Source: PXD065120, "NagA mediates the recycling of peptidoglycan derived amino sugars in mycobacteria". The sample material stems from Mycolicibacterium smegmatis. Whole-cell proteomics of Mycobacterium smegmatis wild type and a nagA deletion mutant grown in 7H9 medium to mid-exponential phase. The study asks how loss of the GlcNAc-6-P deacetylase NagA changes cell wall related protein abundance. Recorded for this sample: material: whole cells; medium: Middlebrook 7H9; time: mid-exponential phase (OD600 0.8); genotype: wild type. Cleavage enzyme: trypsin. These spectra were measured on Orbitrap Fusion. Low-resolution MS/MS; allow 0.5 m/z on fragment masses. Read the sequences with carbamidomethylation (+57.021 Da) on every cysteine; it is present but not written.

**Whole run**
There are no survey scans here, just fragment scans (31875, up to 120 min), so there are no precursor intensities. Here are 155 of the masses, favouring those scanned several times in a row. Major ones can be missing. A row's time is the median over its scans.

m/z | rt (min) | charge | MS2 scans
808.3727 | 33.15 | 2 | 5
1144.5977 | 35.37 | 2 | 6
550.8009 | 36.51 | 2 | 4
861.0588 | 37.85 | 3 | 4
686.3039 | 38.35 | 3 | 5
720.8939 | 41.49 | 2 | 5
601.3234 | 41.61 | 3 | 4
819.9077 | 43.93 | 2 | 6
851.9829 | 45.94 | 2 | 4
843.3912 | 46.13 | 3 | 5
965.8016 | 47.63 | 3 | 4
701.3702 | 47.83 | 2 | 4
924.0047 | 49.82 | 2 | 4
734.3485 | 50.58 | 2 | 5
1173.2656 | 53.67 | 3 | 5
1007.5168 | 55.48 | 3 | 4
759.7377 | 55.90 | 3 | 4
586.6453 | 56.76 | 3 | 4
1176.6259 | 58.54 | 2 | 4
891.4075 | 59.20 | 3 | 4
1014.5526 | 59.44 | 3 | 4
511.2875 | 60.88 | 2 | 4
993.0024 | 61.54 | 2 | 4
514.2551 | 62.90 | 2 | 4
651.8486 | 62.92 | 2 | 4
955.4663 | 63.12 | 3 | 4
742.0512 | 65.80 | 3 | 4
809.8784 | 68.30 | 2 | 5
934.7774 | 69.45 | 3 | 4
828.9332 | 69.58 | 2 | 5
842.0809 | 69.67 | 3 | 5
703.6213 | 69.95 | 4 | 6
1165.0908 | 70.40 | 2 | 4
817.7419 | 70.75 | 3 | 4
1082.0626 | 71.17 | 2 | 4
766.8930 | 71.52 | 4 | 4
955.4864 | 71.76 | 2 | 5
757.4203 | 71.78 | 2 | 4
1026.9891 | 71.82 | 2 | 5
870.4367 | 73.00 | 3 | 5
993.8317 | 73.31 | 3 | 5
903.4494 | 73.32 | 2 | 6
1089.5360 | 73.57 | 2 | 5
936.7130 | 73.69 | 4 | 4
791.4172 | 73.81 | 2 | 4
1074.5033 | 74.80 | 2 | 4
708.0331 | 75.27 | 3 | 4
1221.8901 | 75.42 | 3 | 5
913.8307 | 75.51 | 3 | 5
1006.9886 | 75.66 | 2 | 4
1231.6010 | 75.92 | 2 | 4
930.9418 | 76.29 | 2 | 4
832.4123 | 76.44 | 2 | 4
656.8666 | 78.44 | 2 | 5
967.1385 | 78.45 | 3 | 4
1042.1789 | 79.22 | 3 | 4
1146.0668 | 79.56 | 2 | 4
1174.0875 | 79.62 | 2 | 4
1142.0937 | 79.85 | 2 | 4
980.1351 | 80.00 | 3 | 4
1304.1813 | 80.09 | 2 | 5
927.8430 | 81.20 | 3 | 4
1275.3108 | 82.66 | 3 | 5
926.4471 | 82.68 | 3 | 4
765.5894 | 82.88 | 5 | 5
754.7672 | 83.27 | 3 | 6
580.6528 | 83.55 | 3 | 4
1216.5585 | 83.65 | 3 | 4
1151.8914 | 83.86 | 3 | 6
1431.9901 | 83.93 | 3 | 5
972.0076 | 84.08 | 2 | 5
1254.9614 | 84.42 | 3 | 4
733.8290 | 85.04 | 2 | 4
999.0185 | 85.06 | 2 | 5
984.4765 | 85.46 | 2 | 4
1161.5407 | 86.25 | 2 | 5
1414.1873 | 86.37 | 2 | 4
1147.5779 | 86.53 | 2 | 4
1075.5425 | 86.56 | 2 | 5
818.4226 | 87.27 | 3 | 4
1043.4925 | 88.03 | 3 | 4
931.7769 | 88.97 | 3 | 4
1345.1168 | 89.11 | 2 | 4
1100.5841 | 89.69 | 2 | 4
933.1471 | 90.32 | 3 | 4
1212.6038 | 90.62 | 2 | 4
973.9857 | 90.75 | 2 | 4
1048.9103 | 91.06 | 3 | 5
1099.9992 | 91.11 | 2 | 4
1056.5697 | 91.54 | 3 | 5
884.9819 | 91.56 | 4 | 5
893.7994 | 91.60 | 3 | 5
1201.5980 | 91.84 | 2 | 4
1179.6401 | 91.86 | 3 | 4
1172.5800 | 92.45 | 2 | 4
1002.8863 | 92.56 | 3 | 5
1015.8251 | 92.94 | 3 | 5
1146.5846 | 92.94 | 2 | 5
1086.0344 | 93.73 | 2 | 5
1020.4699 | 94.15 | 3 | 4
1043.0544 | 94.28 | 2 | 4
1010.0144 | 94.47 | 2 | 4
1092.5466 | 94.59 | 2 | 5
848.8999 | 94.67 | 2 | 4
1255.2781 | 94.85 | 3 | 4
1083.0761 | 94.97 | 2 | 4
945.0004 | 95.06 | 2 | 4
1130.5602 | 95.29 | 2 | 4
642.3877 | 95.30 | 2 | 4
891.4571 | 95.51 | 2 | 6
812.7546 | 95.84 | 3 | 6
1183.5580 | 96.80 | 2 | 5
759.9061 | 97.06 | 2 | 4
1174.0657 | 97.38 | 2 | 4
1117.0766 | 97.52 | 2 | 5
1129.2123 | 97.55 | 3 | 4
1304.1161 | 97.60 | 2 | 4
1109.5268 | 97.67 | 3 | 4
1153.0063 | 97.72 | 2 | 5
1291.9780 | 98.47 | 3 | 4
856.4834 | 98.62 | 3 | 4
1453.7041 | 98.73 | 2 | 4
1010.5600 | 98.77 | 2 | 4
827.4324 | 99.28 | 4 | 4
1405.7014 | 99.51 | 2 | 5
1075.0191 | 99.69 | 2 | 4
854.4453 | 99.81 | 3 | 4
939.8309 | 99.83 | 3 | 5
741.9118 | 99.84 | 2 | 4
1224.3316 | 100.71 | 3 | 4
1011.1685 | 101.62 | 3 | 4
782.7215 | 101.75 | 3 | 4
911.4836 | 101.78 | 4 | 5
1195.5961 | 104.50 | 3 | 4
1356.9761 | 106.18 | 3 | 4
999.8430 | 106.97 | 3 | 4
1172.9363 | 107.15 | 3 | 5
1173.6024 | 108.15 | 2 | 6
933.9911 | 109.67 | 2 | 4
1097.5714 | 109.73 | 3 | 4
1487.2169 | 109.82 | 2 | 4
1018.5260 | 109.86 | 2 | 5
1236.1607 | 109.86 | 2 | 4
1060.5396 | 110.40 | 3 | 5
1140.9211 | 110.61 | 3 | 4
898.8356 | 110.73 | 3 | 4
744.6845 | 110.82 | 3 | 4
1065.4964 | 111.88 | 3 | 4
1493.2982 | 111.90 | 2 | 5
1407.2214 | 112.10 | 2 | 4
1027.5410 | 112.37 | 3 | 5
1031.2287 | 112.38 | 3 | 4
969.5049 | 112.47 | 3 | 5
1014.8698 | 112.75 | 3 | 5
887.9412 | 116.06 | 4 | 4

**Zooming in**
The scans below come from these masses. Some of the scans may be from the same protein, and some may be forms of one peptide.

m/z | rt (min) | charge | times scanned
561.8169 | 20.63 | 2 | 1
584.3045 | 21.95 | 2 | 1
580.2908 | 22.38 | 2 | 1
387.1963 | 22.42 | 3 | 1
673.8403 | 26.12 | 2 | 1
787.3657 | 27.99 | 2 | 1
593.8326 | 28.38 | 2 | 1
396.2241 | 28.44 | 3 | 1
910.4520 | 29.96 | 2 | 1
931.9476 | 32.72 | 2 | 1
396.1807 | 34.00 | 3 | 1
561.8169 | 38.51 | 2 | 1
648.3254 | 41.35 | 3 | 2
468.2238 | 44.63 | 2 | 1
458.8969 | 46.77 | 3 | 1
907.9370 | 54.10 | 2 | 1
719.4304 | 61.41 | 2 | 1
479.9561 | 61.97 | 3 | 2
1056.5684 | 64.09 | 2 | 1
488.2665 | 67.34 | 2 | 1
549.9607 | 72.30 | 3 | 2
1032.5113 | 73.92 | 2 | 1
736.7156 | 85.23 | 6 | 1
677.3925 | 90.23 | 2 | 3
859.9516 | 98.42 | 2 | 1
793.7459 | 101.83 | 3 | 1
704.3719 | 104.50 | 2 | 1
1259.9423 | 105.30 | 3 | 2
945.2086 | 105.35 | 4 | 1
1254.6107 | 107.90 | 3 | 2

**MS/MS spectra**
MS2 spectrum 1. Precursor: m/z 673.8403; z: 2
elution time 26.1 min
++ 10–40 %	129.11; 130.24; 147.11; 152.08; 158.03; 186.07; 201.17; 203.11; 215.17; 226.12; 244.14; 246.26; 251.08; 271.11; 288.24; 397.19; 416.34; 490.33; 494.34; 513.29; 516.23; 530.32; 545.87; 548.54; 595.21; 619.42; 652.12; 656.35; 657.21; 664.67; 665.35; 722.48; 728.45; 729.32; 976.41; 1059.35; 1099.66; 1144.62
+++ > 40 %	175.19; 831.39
Assigned peaks:
158.03: y1-17
175.19: y1
203.11: a2
271.11: y2-17
288.24: y2
416.34: y7^2+
490.33: y4
494.34: y8^2+
516.23: b4
530.32: b9^2+
595.21: b5-18
619.42: y5
664.67: precursor-18^2+
728.45: b6
729.32: b6 isotope
831.39: y7
1059.35: b9
1144.62: a10
Leading candidate: MVERPDETTIR [high, 99%]
From: Hydrolase (MSMEG_3336, A0QXK5)

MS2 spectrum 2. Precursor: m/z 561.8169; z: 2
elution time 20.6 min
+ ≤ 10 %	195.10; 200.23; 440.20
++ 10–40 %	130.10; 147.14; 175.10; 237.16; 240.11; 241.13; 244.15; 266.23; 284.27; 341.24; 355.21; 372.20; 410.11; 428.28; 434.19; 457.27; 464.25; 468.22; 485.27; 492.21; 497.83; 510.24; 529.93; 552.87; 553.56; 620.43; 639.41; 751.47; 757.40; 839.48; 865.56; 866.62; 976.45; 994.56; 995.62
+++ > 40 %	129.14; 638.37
Assigned peaks:
129.14: b2
175.10: y1
240.11: b3-18
497.83: y9^2+
510.24: y5-17
552.87: precursor-18^2+
865.56: y8
866.62: y8 isotope
994.56: y9
995.62: y9 isotope
Leading candidate: GAEQPLAAPLR [fairly high, 90%]
From: Inosine-uridine nucleoside hydrolase, IunH (iunH, I7FYH7)

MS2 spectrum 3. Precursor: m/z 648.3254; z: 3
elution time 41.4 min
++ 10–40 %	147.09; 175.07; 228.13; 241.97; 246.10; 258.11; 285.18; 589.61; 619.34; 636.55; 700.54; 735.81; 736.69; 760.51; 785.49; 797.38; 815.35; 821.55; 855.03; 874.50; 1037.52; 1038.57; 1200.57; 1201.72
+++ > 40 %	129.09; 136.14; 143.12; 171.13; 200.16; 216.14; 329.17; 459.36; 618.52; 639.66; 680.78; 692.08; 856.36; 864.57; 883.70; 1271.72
Assigned peaks:
129.09: y1-18
136.14: immonium Y
147.09: y1
216.14: b2
285.18: b3-18 or y2-18
459.36: y4
636.55: y11^2+
700.54: y12^2+
735.81: y13^2+
760.51: y7
785.49: y14^2+
864.57: y16^2+
874.50: y8
1037.52: y9
1200.57: y10
1271.72: y11
Leading candidate: TNSAVAQAYYNSVDGVRK [fairly high, 95%]
From: tryptophan synthase (MSMEI_3224, I7G1M3)

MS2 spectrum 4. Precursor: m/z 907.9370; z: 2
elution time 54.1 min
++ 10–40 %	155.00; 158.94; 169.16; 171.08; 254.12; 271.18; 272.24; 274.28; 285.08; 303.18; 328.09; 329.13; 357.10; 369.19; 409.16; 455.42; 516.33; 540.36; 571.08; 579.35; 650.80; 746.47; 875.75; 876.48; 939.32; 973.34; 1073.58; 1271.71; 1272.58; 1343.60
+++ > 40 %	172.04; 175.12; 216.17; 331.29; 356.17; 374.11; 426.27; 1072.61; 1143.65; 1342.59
Against scan 3, this peptide measures about 128.09 Da lighter. Recurring here: that scan's b2. Shifted by that mass: scan 3's y4 to 331.29 (y3 here), y8 to 746.47 (y7 here), y10 to 1072.61 (y9 here), y11 to 1143.65 (y10 here).
Assigned peaks:
175.12: y1
216.17: b2
274.28: y2
303.18: b3
331.29: y3
356.17: b4-18
357.10: b4-18 isotope
374.11: b4
455.42: y8^2+ or b5-18
516.33: a6
746.47: y7
1072.61: y9
1073.58: y9 isotope
1143.65: y10
1271.71: y11
1342.59: y12
1343.60: y12 isotope
Leading candidate: TNSAVAQAYYNSVDGVR [high, 99%]
From: tryptophan synthase (MSMEI_3224, I7G1M3)

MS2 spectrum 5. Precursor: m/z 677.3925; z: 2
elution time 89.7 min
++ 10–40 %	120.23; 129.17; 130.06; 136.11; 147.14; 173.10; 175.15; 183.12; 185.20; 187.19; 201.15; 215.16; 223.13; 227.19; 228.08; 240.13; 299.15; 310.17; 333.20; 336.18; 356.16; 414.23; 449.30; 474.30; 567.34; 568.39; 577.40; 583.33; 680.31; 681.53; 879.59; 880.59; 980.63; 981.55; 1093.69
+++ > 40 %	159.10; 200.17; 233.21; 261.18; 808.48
Assigned peaks:
129.17: y1-18
130.06: y1-17
136.11: immonium Y
147.14: y1
233.21: a2
261.18: b2
310.17: y2
356.16: b3-18
567.34: y5
680.31: y6
808.48: y8
879.59: y9
880.59: y9 isotope
980.63: y10
981.55: y10 isotope
1093.69: y11
Leading candidate: FLLTAGAIGSLYK [high, 99%]
From: L-serine dehydratase (sdaA, I7FM83)

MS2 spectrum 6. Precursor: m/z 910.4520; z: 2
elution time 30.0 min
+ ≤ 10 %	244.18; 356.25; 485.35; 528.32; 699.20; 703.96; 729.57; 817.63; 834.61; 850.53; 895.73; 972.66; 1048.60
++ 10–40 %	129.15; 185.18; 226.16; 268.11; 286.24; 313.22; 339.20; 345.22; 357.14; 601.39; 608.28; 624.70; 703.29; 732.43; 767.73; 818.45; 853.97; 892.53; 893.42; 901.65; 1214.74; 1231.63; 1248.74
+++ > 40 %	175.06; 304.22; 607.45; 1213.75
Assigned peaks:
175.06: y1
185.18: b2
286.24: b3
304.22: y2
339.20: b4-18
357.14: b4
485.35: b6
732.43: y14^2+
818.45: y16^2+
853.97: y17^2+
892.53: y7
901.65: precursor-18^2+
1231.63: y11-17
1248.74: y11
Leading candidate: LATAAGSPSTAMSVRDER [high, 99%]
From: Inosine-uridine nucleoside hydrolase, IunH (iunH, I7FYH7)

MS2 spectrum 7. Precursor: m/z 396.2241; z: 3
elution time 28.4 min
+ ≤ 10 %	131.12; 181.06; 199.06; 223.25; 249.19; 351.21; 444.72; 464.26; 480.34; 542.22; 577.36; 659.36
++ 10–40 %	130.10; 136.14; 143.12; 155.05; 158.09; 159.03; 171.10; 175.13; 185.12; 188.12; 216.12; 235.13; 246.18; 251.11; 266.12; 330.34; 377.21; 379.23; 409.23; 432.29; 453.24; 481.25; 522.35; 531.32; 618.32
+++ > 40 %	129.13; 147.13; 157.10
Assigned peaks:
129.13: y1-18
136.14: immonium Y
147.13: y1
157.10: a2
185.12: b2
246.18: y2
330.34: y5^2+
409.23: y3
444.72: y8^2+
522.35: y4
659.36: y5
Leading candidate: ALNTGAHIYVK [high, 99%]
From: tryptophan synthase (MSMEI_3224, I7G1M3)

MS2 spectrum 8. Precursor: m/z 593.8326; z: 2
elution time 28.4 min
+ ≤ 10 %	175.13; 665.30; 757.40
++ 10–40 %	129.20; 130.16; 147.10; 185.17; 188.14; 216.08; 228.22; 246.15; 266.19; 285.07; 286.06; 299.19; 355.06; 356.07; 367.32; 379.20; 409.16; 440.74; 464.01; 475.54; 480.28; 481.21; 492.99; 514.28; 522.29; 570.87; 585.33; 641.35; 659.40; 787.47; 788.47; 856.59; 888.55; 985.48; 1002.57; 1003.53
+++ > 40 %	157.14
The same neutral mass as scan 7, at another charge and at about the same time. The peaks in common include scan 7's b2, y1, y2, y3, y4 and y5.
Assigned peaks:
129.20: y1-18
130.16: y1-17
147.10: y1
157.14: a2
185.17: b2
228.22: y2-18
246.15: y2
299.19: b3
409.16: y3
522.29: y4
641.35: y5-18
659.40: y5
665.30: b7
787.47: y7
788.47: y7 isotope
888.55: y8
985.48: y9-17
1002.57: y9
1003.53: y9 isotope
Leading candidate: ALNTGAHIYVK [high, 99%]
From: tryptophan synthase (MSMEI_3224, I7G1M3)

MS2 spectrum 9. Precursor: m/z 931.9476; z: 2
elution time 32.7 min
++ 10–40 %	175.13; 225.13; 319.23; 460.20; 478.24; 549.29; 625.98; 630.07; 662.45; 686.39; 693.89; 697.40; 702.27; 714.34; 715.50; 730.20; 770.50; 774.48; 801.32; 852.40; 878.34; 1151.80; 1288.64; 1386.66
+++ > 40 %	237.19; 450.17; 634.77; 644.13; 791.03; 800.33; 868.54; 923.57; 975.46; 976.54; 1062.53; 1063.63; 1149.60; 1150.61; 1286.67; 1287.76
Assigned peaks:
175.13: y1
237.19: a2
319.23: y3
460.20: b5-18
478.24: b5
549.29: y5
644.13: y12^2+
662.45: y6
686.39: a7
697.40: b7-17
714.34: b7
774.48: y7-17
878.34: y8
975.46: y9
1062.53: y10
1063.63: y10 isotope
1149.60: y11
1286.67: y12
Leading candidate: TYGGVVHSSPSELTESGR [high, 99%]
From: tryptophan synthase (MSMEI_3224, I7G1M3)

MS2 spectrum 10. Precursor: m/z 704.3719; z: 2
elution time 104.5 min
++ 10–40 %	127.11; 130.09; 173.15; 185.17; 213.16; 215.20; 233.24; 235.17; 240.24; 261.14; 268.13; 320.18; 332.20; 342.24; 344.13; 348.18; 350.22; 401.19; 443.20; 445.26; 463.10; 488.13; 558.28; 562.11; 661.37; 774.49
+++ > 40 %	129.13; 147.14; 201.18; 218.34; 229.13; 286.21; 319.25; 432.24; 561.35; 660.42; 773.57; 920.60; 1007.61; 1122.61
Assigned peaks:
129.13: y1-18
147.14: y1
173.15: b2
201.18: y2-17
218.34: y2
268.13: b3-18
286.21: b3
319.25: y3
401.19: b4
432.24: y4
488.13: b5
561.35: y5
660.42: y6
661.37: y6 isotope
773.57: y7
774.49: y7 isotope
920.60: y8
1007.61: y9
1122.61: y10
Leading candidate: GDLDSFLVEITAK [high, 99%]
From: 6-phosphogluconate dehydrogenase, decarboxylating (gnd, A0QYE7)

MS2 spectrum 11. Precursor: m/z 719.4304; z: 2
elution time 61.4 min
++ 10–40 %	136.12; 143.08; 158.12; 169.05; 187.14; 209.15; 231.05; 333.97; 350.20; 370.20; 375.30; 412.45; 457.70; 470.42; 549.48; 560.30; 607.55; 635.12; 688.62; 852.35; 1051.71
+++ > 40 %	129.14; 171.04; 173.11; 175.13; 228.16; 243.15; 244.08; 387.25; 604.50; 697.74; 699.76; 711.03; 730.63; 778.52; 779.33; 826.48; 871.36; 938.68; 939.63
Assigned peaks:
158.12: y1-17
175.13: y1
231.05: b2
350.20: y6^2+
370.20: b3-17 or b7^2+
387.25: b3
604.50: y11^2+
699.76: y6
852.35: b8
938.68: y9
939.63: y9 isotope
1051.71: y10
Leading candidate: TERLPAALIQGLR [high, 99%]
From: 6-phosphogluconate dehydrogenase, decarboxylating (gnd, A0QYE7)

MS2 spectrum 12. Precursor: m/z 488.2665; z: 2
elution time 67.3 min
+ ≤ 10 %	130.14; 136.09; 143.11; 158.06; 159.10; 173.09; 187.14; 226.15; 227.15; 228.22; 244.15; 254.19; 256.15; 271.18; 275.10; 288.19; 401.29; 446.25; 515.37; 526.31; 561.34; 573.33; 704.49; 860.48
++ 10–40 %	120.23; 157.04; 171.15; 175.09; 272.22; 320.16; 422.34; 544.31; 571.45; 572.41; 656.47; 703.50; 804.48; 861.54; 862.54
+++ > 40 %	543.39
Assigned peaks:
120.23: immonium F
157.04: y1-18
173.09: b2
175.09: y1
271.18: y2-17
272.22: y5^2+
288.19: y2
320.16: b3
446.25: y4
526.31: y5-17
543.39: y5
544.31: y5 isotope
656.47: y6
860.48: y8
Leading candidate: DGFLPGTLR [high, 99%]
From: L-serine dehydratase (sdaA, I7FM83)

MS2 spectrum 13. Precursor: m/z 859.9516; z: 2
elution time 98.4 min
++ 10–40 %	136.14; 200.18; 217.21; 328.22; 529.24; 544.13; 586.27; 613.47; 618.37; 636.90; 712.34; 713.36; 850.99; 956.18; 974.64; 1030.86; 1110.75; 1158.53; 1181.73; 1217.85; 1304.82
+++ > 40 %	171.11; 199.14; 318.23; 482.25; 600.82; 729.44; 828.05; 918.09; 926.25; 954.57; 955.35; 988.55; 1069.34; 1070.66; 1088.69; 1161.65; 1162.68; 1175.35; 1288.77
Assigned peaks:
199.14: b2-18
217.21: b2
318.23: b3
529.24: y4
713.36: y6
850.99: precursor-18^2+
1088.69: y9
1217.85: y10
1288.77: y11
Leading candidate: SETIAEFIDALEKPR [high, 99%]
From: 6-phosphogluconate dehydrogenase, decarboxylating (gnd, A0QYE7)

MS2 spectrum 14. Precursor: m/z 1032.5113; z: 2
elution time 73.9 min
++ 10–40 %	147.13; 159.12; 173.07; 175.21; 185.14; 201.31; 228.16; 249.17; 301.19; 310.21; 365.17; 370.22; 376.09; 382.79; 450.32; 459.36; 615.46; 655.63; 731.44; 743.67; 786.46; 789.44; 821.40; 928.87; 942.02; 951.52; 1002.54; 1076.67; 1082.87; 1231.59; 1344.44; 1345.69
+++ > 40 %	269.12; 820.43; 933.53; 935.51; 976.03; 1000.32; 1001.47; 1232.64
Assigned peaks:
175.21: y1
269.12: b2
370.22: b3
786.46: b7
820.43: y8
821.40: y8 isotope
933.53: b8
935.51: y9
Leading candidate: MHTLGMDFVPDPIHAGGLR [fairly high, 90%]
From: tryptophan synthase (MSMEI_3224, I7G1M3)

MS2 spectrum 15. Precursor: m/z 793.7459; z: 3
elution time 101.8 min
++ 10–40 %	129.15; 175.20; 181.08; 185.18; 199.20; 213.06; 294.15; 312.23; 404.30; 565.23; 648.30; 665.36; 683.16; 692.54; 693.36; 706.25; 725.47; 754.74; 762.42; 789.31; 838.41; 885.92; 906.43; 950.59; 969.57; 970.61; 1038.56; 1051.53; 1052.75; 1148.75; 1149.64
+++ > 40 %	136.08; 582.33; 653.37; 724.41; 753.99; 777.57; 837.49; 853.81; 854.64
Assigned peaks:
136.08: immonium Y
175.20: y1
565.23: y4-17
582.33: y4
653.37: y5
724.41: y6
725.47: y6 isotope
837.49: y7
838.41: y7 isotope
906.43: b8
950.59: y8
1051.53: y9
1148.75: y10
Leading candidate: IKDAYDAEPDLPTLLAAPYFR [high, 99%]
From: 6-phosphogluconate dehydrogenase, decarboxylating (gnd, A0QYE7)

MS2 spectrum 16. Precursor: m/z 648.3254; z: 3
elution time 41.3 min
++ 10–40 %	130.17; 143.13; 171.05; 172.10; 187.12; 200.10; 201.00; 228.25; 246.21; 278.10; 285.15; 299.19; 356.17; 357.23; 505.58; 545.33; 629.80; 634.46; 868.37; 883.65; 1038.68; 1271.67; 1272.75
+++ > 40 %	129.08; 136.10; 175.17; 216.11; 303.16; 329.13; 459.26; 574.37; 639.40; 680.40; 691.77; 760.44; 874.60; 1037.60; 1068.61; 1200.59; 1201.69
Same precursor as scan 3 and at about the same time. Shared peaks include scan 3's b2, y4, y7, y8, y9, y10 and y11.
Assigned peaks:
129.08: y1-18
136.10: immonium Y
216.11: b2
228.25: b5-18^2+
285.15: b3-18 or y2-18
303.16: b3 or y2
356.17: b4-18
459.26: y4
574.37: y5
760.44: y7
874.60: y8
1037.60: y9
1038.68: y9 isotope
1200.59: y10
1201.69: y10 isotope
1271.67: y11
Leading candidate: TNSAVAQAYYNSVDGVRK [fairly high, 95%]
From: tryptophan synthase (MSMEI_3224, I7G1M3)

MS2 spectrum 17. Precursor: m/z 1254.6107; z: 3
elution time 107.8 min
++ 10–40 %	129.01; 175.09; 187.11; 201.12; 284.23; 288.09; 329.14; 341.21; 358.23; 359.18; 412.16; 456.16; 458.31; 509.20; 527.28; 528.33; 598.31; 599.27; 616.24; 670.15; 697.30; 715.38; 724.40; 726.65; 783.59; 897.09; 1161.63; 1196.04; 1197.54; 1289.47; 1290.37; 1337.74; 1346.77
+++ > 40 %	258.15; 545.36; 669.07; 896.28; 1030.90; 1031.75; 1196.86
Assigned peaks:
129.01: b2
175.09: y1
258.15: b3
329.14: b4
358.23: b8^2+
412.16: b5-18
527.28: b6-18 or y4-18
545.36: y4
598.31: b7-18
616.24: b7
669.07: y12^2+
697.30: b8-18
715.38: b8
726.65: y13^2+
896.28: y16^2+
1030.90: y19^2+
1196.04: y22^2+
1289.47: y24^2+
Leading candidate: AGEATDAVIDELADAMEPGDIIIDGGNALYTDTIRR [fairly high, 90%]
From: 6-phosphogluconate dehydrogenase, decarboxylating (gnd, A0QYE7)

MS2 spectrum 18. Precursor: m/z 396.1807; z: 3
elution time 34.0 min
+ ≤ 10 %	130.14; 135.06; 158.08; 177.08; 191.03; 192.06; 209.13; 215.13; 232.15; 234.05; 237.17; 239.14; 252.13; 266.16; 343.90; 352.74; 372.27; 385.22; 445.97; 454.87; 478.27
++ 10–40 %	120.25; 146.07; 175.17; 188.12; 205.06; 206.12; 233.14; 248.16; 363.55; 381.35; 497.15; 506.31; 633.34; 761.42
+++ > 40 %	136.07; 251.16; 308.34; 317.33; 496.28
Assigned peaks:
120.25: immonium F
136.07: immonium Y
158.08: y1-17
175.17: y1
215.13: y2-17
232.15: y2
251.16: a2
308.34: y5-18^2+
317.33: y5^2+
343.90: y6-18^2+
352.74: y6^2+
372.27: y7-18^2+
381.35: y7^2+
445.97: y8-18^2+
454.87: y8^2+
496.28: y4
497.15: y4 isotope
633.34: y5
761.42: y7
Leading candidate: DYFGAHTYGR [high, 99%]
From: 6-phosphogluconate dehydrogenase, decarboxylating (gnd, A0QYE7)

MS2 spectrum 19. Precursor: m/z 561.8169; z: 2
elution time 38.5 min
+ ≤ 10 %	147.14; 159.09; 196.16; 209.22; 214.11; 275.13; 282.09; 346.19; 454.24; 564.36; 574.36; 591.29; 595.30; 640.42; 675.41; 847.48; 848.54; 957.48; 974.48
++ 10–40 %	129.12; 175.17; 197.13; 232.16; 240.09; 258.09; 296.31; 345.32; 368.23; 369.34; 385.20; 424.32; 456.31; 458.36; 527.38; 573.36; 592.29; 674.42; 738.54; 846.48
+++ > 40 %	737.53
Assigned peaks:
129.12: b2
175.17: y1
240.09: b3-18
258.09: b3
368.23: b4-18 or y3-17
385.20: y3
456.31: y4
527.38: y5
640.42: y6
737.53: y7
738.54: y7 isotope
Leading candidate: GAEQPLAAPLR [high, 99%]
From: Inosine-uridine nucleoside hydrolase, IunH (iunH, I7FYH7)

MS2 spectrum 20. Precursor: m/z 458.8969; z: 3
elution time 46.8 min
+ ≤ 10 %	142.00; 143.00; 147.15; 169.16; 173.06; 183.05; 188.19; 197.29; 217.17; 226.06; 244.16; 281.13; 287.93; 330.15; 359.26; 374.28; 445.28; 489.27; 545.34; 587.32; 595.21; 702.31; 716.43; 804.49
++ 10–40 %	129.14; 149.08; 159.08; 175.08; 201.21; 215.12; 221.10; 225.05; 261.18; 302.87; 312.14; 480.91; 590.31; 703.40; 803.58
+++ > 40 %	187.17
Assigned peaks:
159.08: immonium W
169.16: b2-18
175.08: y1
187.17: b2
302.87: y4^2+
445.28: y7^2+
480.91: y8^2+
545.34: y9^2+
587.32: y4-17
702.31: y5-17
Leading candidate: DAVEAGIDSWRR [high, 99%]
From: 6-phosphogluconate dehydrogenase, decarboxylating (gnd, A0QYE7)

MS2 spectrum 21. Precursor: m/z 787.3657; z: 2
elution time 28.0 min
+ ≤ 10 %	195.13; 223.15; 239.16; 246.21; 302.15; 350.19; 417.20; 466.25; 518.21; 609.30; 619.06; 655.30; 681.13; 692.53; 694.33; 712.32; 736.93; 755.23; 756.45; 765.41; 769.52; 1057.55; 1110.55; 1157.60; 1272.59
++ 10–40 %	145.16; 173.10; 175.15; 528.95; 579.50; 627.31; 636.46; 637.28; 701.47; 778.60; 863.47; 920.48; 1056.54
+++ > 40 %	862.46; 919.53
Assigned peaks:
145.16: a2
173.10: b2
175.15: y1
246.21: y2
302.15: b3
417.20: b4
466.25: y4
518.21: b5
528.95: y10^2+
579.50: y5 or y11^2+
627.31: a6
636.46: y6
655.30: b6
692.53: y13-18^2+
694.33: b7-18
701.47: y13^2+
712.32: b7
736.93: y14^2+
765.41: y7
778.60: precursor-18^2+
862.46: y8
863.47: y8 isotope
919.53: y9
920.48: y9 isotope
1056.54: y10
1057.55: y10 isotope
1157.60: y11
1272.59: y12
Leading candidate: TAEDTHGPEGLGYAR [high, 99%]
From: Inosine-uridine nucleoside hydrolase, IunH (iunH, I7FYH7)

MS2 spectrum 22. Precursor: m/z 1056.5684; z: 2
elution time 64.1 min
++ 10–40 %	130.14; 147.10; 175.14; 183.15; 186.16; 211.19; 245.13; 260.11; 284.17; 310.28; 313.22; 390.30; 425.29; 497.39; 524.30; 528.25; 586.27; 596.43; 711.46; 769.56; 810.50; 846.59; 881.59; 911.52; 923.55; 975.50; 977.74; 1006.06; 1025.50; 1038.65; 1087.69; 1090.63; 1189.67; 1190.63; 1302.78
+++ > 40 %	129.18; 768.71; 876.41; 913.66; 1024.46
Assigned peaks:
175.14: y1
390.30: y4
497.39: b5
596.43: b6
711.46: b7
810.50: b8
846.59: y8
913.66: y17^2+
923.55: b9
975.50: y9
977.74: y18^2+
1006.06: y19^2+
1090.63: y10
1189.67: y11
1190.63: y11 isotope
1302.78: y12
Leading candidate: TGKPLVDVIVDEAEQKGTGR [high, 99%]
From: 6-phosphogluconate dehydrogenase, decarboxylating (gnd, A0QYE7)

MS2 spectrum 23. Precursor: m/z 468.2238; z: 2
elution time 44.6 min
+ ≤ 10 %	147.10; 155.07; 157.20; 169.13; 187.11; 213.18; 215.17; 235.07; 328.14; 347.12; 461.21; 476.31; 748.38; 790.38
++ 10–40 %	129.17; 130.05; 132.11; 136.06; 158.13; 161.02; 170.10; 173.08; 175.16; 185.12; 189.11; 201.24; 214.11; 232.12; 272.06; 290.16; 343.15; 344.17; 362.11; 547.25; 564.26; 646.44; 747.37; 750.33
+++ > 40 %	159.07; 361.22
Assigned peaks:
157.20: y1-18
158.13: y1-17
159.07: immonium W
161.02: a2
175.16: y1
189.11: b2
272.06: b3-18
290.16: b3
343.15: y2-18
361.22: y2
362.11: y2 isotope
476.31: y3
547.25: y4
646.44: y5
747.37: y6
748.38: y6 isotope
Leading candidate: GMTVADWR [high, 99%]
From: Inosine-uridine nucleoside hydrolase, IunH (iunH, I7FYH7)

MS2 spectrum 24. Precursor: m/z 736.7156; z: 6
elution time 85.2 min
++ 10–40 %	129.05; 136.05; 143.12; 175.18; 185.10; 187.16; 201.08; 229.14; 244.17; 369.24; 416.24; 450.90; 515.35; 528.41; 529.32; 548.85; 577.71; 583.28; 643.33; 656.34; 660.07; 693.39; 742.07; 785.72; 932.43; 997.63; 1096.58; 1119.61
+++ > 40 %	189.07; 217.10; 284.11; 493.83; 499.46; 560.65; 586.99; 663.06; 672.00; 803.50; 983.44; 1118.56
Assigned peaks:
129.05: y1-18
136.05: immonium Y
187.16: a2
416.24: y4
450.90: y8^2+
499.46: y9^2+
515.35: b10^2+
672.00: b13^2+
785.72: b21^3+ or b15^2+
803.50: y7
997.63: y9
Leading candidate: TLHADAAHPDLVTVEVPTHWYNLAAELDQPIPPHLHPATK [low, 60%]; else anything else [low, 40%]
From: tryptophan synthase (MSMEI_3224, I7G1M3), if the peptide is right

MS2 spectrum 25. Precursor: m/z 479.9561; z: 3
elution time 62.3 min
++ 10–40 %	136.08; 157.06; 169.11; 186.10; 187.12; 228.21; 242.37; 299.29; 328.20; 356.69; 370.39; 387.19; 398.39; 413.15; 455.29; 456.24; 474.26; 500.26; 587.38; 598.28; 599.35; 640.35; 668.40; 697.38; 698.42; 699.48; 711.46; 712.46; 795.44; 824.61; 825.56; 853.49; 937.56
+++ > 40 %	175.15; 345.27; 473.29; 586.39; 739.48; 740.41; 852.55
The same neutral mass as scan 11, at another charge. Recurring here: that scan's b3, b8 and y1.
Assigned peaks:
157.06: y1-18
175.15: y1
299.29: b5^2+
328.20: y3-17
345.27: y3
370.39: b7^2+
387.19: b3
455.29: y4-18
456.24: y4-17
473.29: y4
474.26: y4 isotope
500.26: b4
586.39: y5
587.38: y5 isotope
668.40: b6
739.48: b7
740.41: b7 isotope
852.55: b8
853.49: b8 isotope
Leading candidate: TERLPAALIQGLR [high, 99%]
From: 6-phosphogluconate dehydrogenase, decarboxylating (gnd, A0QYE7)

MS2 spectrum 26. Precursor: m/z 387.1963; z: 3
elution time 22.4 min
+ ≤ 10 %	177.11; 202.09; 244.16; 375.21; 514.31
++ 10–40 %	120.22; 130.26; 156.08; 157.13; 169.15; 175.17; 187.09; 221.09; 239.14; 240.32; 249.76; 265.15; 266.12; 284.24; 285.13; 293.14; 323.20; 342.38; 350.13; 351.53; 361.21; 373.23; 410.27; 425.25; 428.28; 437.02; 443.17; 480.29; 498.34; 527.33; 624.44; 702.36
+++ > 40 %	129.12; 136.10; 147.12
Assigned peaks:
129.12: y1-18
136.10: immonium Y
147.12: y1
265.15: a2
284.24: y2
293.14: b2
350.13: b3
410.27: y4-18
428.28: y4
527.33: y5
624.44: y6
Leading candidate: YEGVSPVGSHK [high, 99%]
From: tryptophan synthase (MSMEI_3224, I7G1M3)

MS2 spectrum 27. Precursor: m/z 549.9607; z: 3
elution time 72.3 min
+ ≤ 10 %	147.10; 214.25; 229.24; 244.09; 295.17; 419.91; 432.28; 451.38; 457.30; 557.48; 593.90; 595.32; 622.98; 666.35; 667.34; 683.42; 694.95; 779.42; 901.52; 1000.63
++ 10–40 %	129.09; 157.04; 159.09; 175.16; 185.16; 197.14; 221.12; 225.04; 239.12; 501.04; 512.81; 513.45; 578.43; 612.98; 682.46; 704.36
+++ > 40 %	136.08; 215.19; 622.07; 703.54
Assigned peaks:
136.08: immonium Y
157.04: y1-18
159.09: immonium W
175.16: y1
215.19: a2
225.04: b2-18
419.91: y7^2+
512.81: y8^2+
578.43: y9^2+
612.98: y10-18^2+
622.07: y10^2+
682.46: y6
683.42: y6 isotope
703.54: y11^2+
Leading candidate: EIYSMWRPSPLIR [high, 99%]
From: tryptophan synthase (MSMEI_3224, I7G1M3)

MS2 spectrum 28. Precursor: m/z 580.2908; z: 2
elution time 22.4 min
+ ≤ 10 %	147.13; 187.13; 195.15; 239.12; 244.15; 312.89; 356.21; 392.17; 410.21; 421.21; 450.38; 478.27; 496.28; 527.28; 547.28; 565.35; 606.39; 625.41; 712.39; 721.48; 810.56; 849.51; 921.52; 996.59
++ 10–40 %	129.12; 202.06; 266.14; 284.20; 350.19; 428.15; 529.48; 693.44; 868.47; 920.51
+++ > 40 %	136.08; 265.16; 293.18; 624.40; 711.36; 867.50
Same neutral mass as scan 26, at another charge and at about the same time. Shared peaks include that scan's b2, b3, y1, y2, y4, y5 and y6.
Assigned peaks:
129.12: y1-18
147.13: y1
265.16: a2
284.20: y2
293.18: b2
312.89: y6^2+
350.19: b3
356.21: y7^2+
410.21: y4-18
421.21: a4
428.15: y4
527.28: y5
606.39: y6-18
624.40: y6
625.41: y6 isotope
693.44: y7-18
711.36: y7
712.39: y7 isotope
810.56: y8
849.51: y9-18
867.50: y9
868.47: y9 isotope
996.59: y10
Leading candidate: YEGVSPVGSHK [high, 99%]
From: tryptophan synthase (MSMEI_3224, I7G1M3)

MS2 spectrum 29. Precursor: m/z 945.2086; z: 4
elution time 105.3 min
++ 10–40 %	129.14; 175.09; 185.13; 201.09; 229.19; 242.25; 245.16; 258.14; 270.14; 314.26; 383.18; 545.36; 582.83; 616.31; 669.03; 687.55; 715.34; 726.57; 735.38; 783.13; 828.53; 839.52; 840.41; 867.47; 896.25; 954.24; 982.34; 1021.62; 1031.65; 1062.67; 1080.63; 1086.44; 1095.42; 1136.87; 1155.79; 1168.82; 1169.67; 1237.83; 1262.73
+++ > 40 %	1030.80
Compared with scan 17, the neutral mass is about 16.00 Da heavier. Shared peaks include scan 17's b7, b8, y1, y4, y12^2+, y13^2+, y16^2+ and y19^2+.
Assigned peaks:
129.14: b2
175.09: y1
258.14: b3
314.26: y2-17
545.36: y4
616.31: b7
669.03: y12^2+
687.55: y19^3+
715.34: b8
726.57: y13^2+
783.13: y14^2+
828.53: b9
839.52: y15^2+
896.25: y16^2+
982.34: y18^2+
1021.62: y19-18^2+
1030.80: y19^2+
1095.42: y20^2+
1168.82: y21^2+
1262.73: y11-17
Leading candidate: AGEATDAVIDELADAM[Oxidation]EPGDIIIDGGNALYTDTIRR [fairly high, 90%]
From: 6-phosphogluconate dehydrogenase, decarboxylating (gnd, A0QYE7)

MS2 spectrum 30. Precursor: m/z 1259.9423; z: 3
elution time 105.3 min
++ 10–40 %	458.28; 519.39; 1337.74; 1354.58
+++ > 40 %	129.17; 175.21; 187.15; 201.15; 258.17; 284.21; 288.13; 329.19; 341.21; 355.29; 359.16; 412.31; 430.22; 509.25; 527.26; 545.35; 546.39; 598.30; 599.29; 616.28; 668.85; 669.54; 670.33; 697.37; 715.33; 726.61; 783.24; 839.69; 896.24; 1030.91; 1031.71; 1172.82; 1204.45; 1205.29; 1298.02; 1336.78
Same neutral mass as scan 29, at another charge and at about the same time. Recurring here: that scan's b8, y1, y4, y12^2+, y13^2+, y15^2+, y16^2+ and y19^2+.
Assigned peaks:
129.17: b2
175.21: y1
258.17: b3
329.19: b4
430.22: b5
519.39: y8^2+
527.26: b6-18
545.35: y4
598.30: b7-18
616.28: b7
668.85: y12^2+
697.37: b8-18
715.33: b8
726.61: y13^2+
839.69: y15^2+
896.24: y16^2+
1030.91: y19^2+
1204.45: y22^2+
1336.78: y12
1337.74: y12 isotope
Leading candidate: AGEATDAVIDELADAM[Oxidation]EPGDIIIDGGNALYTDTIRR [fairly high, 90%]
From: 6-phosphogluconate dehydrogenase, decarboxylating (gnd, A0QYE7)

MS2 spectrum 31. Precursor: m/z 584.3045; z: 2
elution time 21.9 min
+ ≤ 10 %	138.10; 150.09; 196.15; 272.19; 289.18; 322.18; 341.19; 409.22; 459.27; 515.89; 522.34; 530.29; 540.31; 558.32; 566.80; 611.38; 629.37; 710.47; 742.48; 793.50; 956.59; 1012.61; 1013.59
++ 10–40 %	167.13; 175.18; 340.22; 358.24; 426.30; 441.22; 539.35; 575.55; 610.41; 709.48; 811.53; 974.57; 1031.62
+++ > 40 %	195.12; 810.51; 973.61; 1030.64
Assigned peaks:
167.13: a2
175.18: y1
195.12: b2
272.19: y2-17
289.18: y2
340.22: b3-18
358.24: b3
409.22: y3-17
426.30: y3
441.22: b4-18
459.27: b4
515.89: y9^2+
522.34: y4-17
530.29: a5
539.35: y4
558.32: b5
575.55: precursor-18^2+
610.41: y5
629.37: b6
709.48: y6
710.47: y6 isotope
742.48: b7
793.50: y7-17
810.51: y7
811.53: y7 isotope
956.59: y8-17
973.61: y8
974.57: y8 isotope
1012.61: y9-18
1013.59: y9-17
1030.64: y9
1031.62: y9 isotope
Leading candidate: HGYTVALHNR [high, 99%]
From: 6-phosphogluconate dehydrogenase, decarboxylating (gnd, A0QYE7)

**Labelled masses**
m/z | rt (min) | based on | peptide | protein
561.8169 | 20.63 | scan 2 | GAEQPLAAPLR | iunH
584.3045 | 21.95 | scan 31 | HGYTVALHNR | gnd
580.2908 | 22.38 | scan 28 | YEGVSPVGSHK | tryptophan synthase (I7G1M3)
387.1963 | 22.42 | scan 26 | YEGVSPVGSHK | tryptophan synthase (I7G1M3)
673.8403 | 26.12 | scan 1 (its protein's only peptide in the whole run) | MVERPDETTIR | Hydrolase (A0QXK5) (rests on one peptide)
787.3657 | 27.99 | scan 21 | TAEDTHGPEGLGYAR | iunH
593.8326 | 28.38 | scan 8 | ALNTGAHIYVK | tryptophan synthase (I7G1M3)
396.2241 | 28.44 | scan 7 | ALNTGAHIYVK | tryptophan synthase (I7G1M3)
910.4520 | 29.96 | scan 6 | LATAAGSPSTAMSVRDER | iunH
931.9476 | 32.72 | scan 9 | TYGGVVHSSPSELTESGR | tryptophan synthase (I7G1M3)
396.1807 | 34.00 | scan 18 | DYFGAHTYGR | gnd
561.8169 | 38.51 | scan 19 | GAEQPLAAPLR | iunH
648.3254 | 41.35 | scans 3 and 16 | TNSAVAQAYYNSVDGVRK | tryptophan synthase (I7G1M3)
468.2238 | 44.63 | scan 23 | GMTVADWR | iunH
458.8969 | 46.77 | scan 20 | DAVEAGIDSWRR | gnd
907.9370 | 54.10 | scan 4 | TNSAVAQAYYNSVDGVR | tryptophan synthase (I7G1M3)
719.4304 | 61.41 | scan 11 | TERLPAALIQGLR | gnd
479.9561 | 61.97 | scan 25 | TERLPAALIQGLR | gnd
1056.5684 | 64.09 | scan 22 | TGKPLVDVIVDEAEQKGTGR | gnd
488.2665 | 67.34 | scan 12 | DGFLPGTLR | sdaA
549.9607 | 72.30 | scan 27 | EIYSMWRPSPLIR | tryptophan synthase (I7G1M3)
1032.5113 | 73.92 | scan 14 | MHTLGMDFVPDPIHAGGLR | tryptophan synthase (I7G1M3)
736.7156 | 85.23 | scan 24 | TLHADAAHPDLVTVEVPTHWYNLAAELDQPIPPHLHPATK (uncertain) | tryptophan synthase (I7G1M3), if the peptide is right
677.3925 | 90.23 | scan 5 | FLLTAGAIGSLYK | sdaA
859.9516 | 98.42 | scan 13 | SETIAEFIDALEKPR | gnd
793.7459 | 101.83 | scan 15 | IKDAYDAEPDLPTLLAAPYFR | gnd
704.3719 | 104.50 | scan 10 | GDLDSFLVEITAK | gnd
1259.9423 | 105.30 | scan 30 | AGEATDAVIDELADAM[Oxidation]EPGDIIIDGGNALYTDTIRR | gnd
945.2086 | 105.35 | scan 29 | AGEATDAVIDELADAM[Oxidation]EPGDIIIDGGNALYTDTIRR | gnd
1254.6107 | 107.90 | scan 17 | AGEATDAVIDELADAMEPGDIIIDGGNALYTDTIRR | gnd

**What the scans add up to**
- Scans 2, 6, 19, 21 and 23: 4 peptides of Inosine-uridine nucleoside hydrolase, IunH (iunH, I7FYH7). These scans cover residues 67-92, 221-238 and 307-314 of its 353 residues.
- Scans 3, 4, 7, 8, 9, 14, 16, 26, 27 and 28: 7 peptides of tryptophan synthase (MSMEI_3224, I7G1M3). These scans cover residues 76-88, 95-134, 180-197 and 326-344 of its 433 residues. Scan 24 may belong here too.
- Scans 5 and 12: 2 peptides of L-serine dehydratase (sdaA, I7FM83). These scans cover residues 229-237 and 319-331 of its 462 residues.
- Scans 10, 11, 13, 15, 17, 18, 20, 22, 25, 29, 30 and 31: 9 peptides of 6-phosphogluconate dehydrogenase, decarboxylating (gnd, A0QYE7). These scans cover residues 35-44, 65-79, 87-122, 235-247, 256-275, 385-417 and 444-466 of its 488 residues.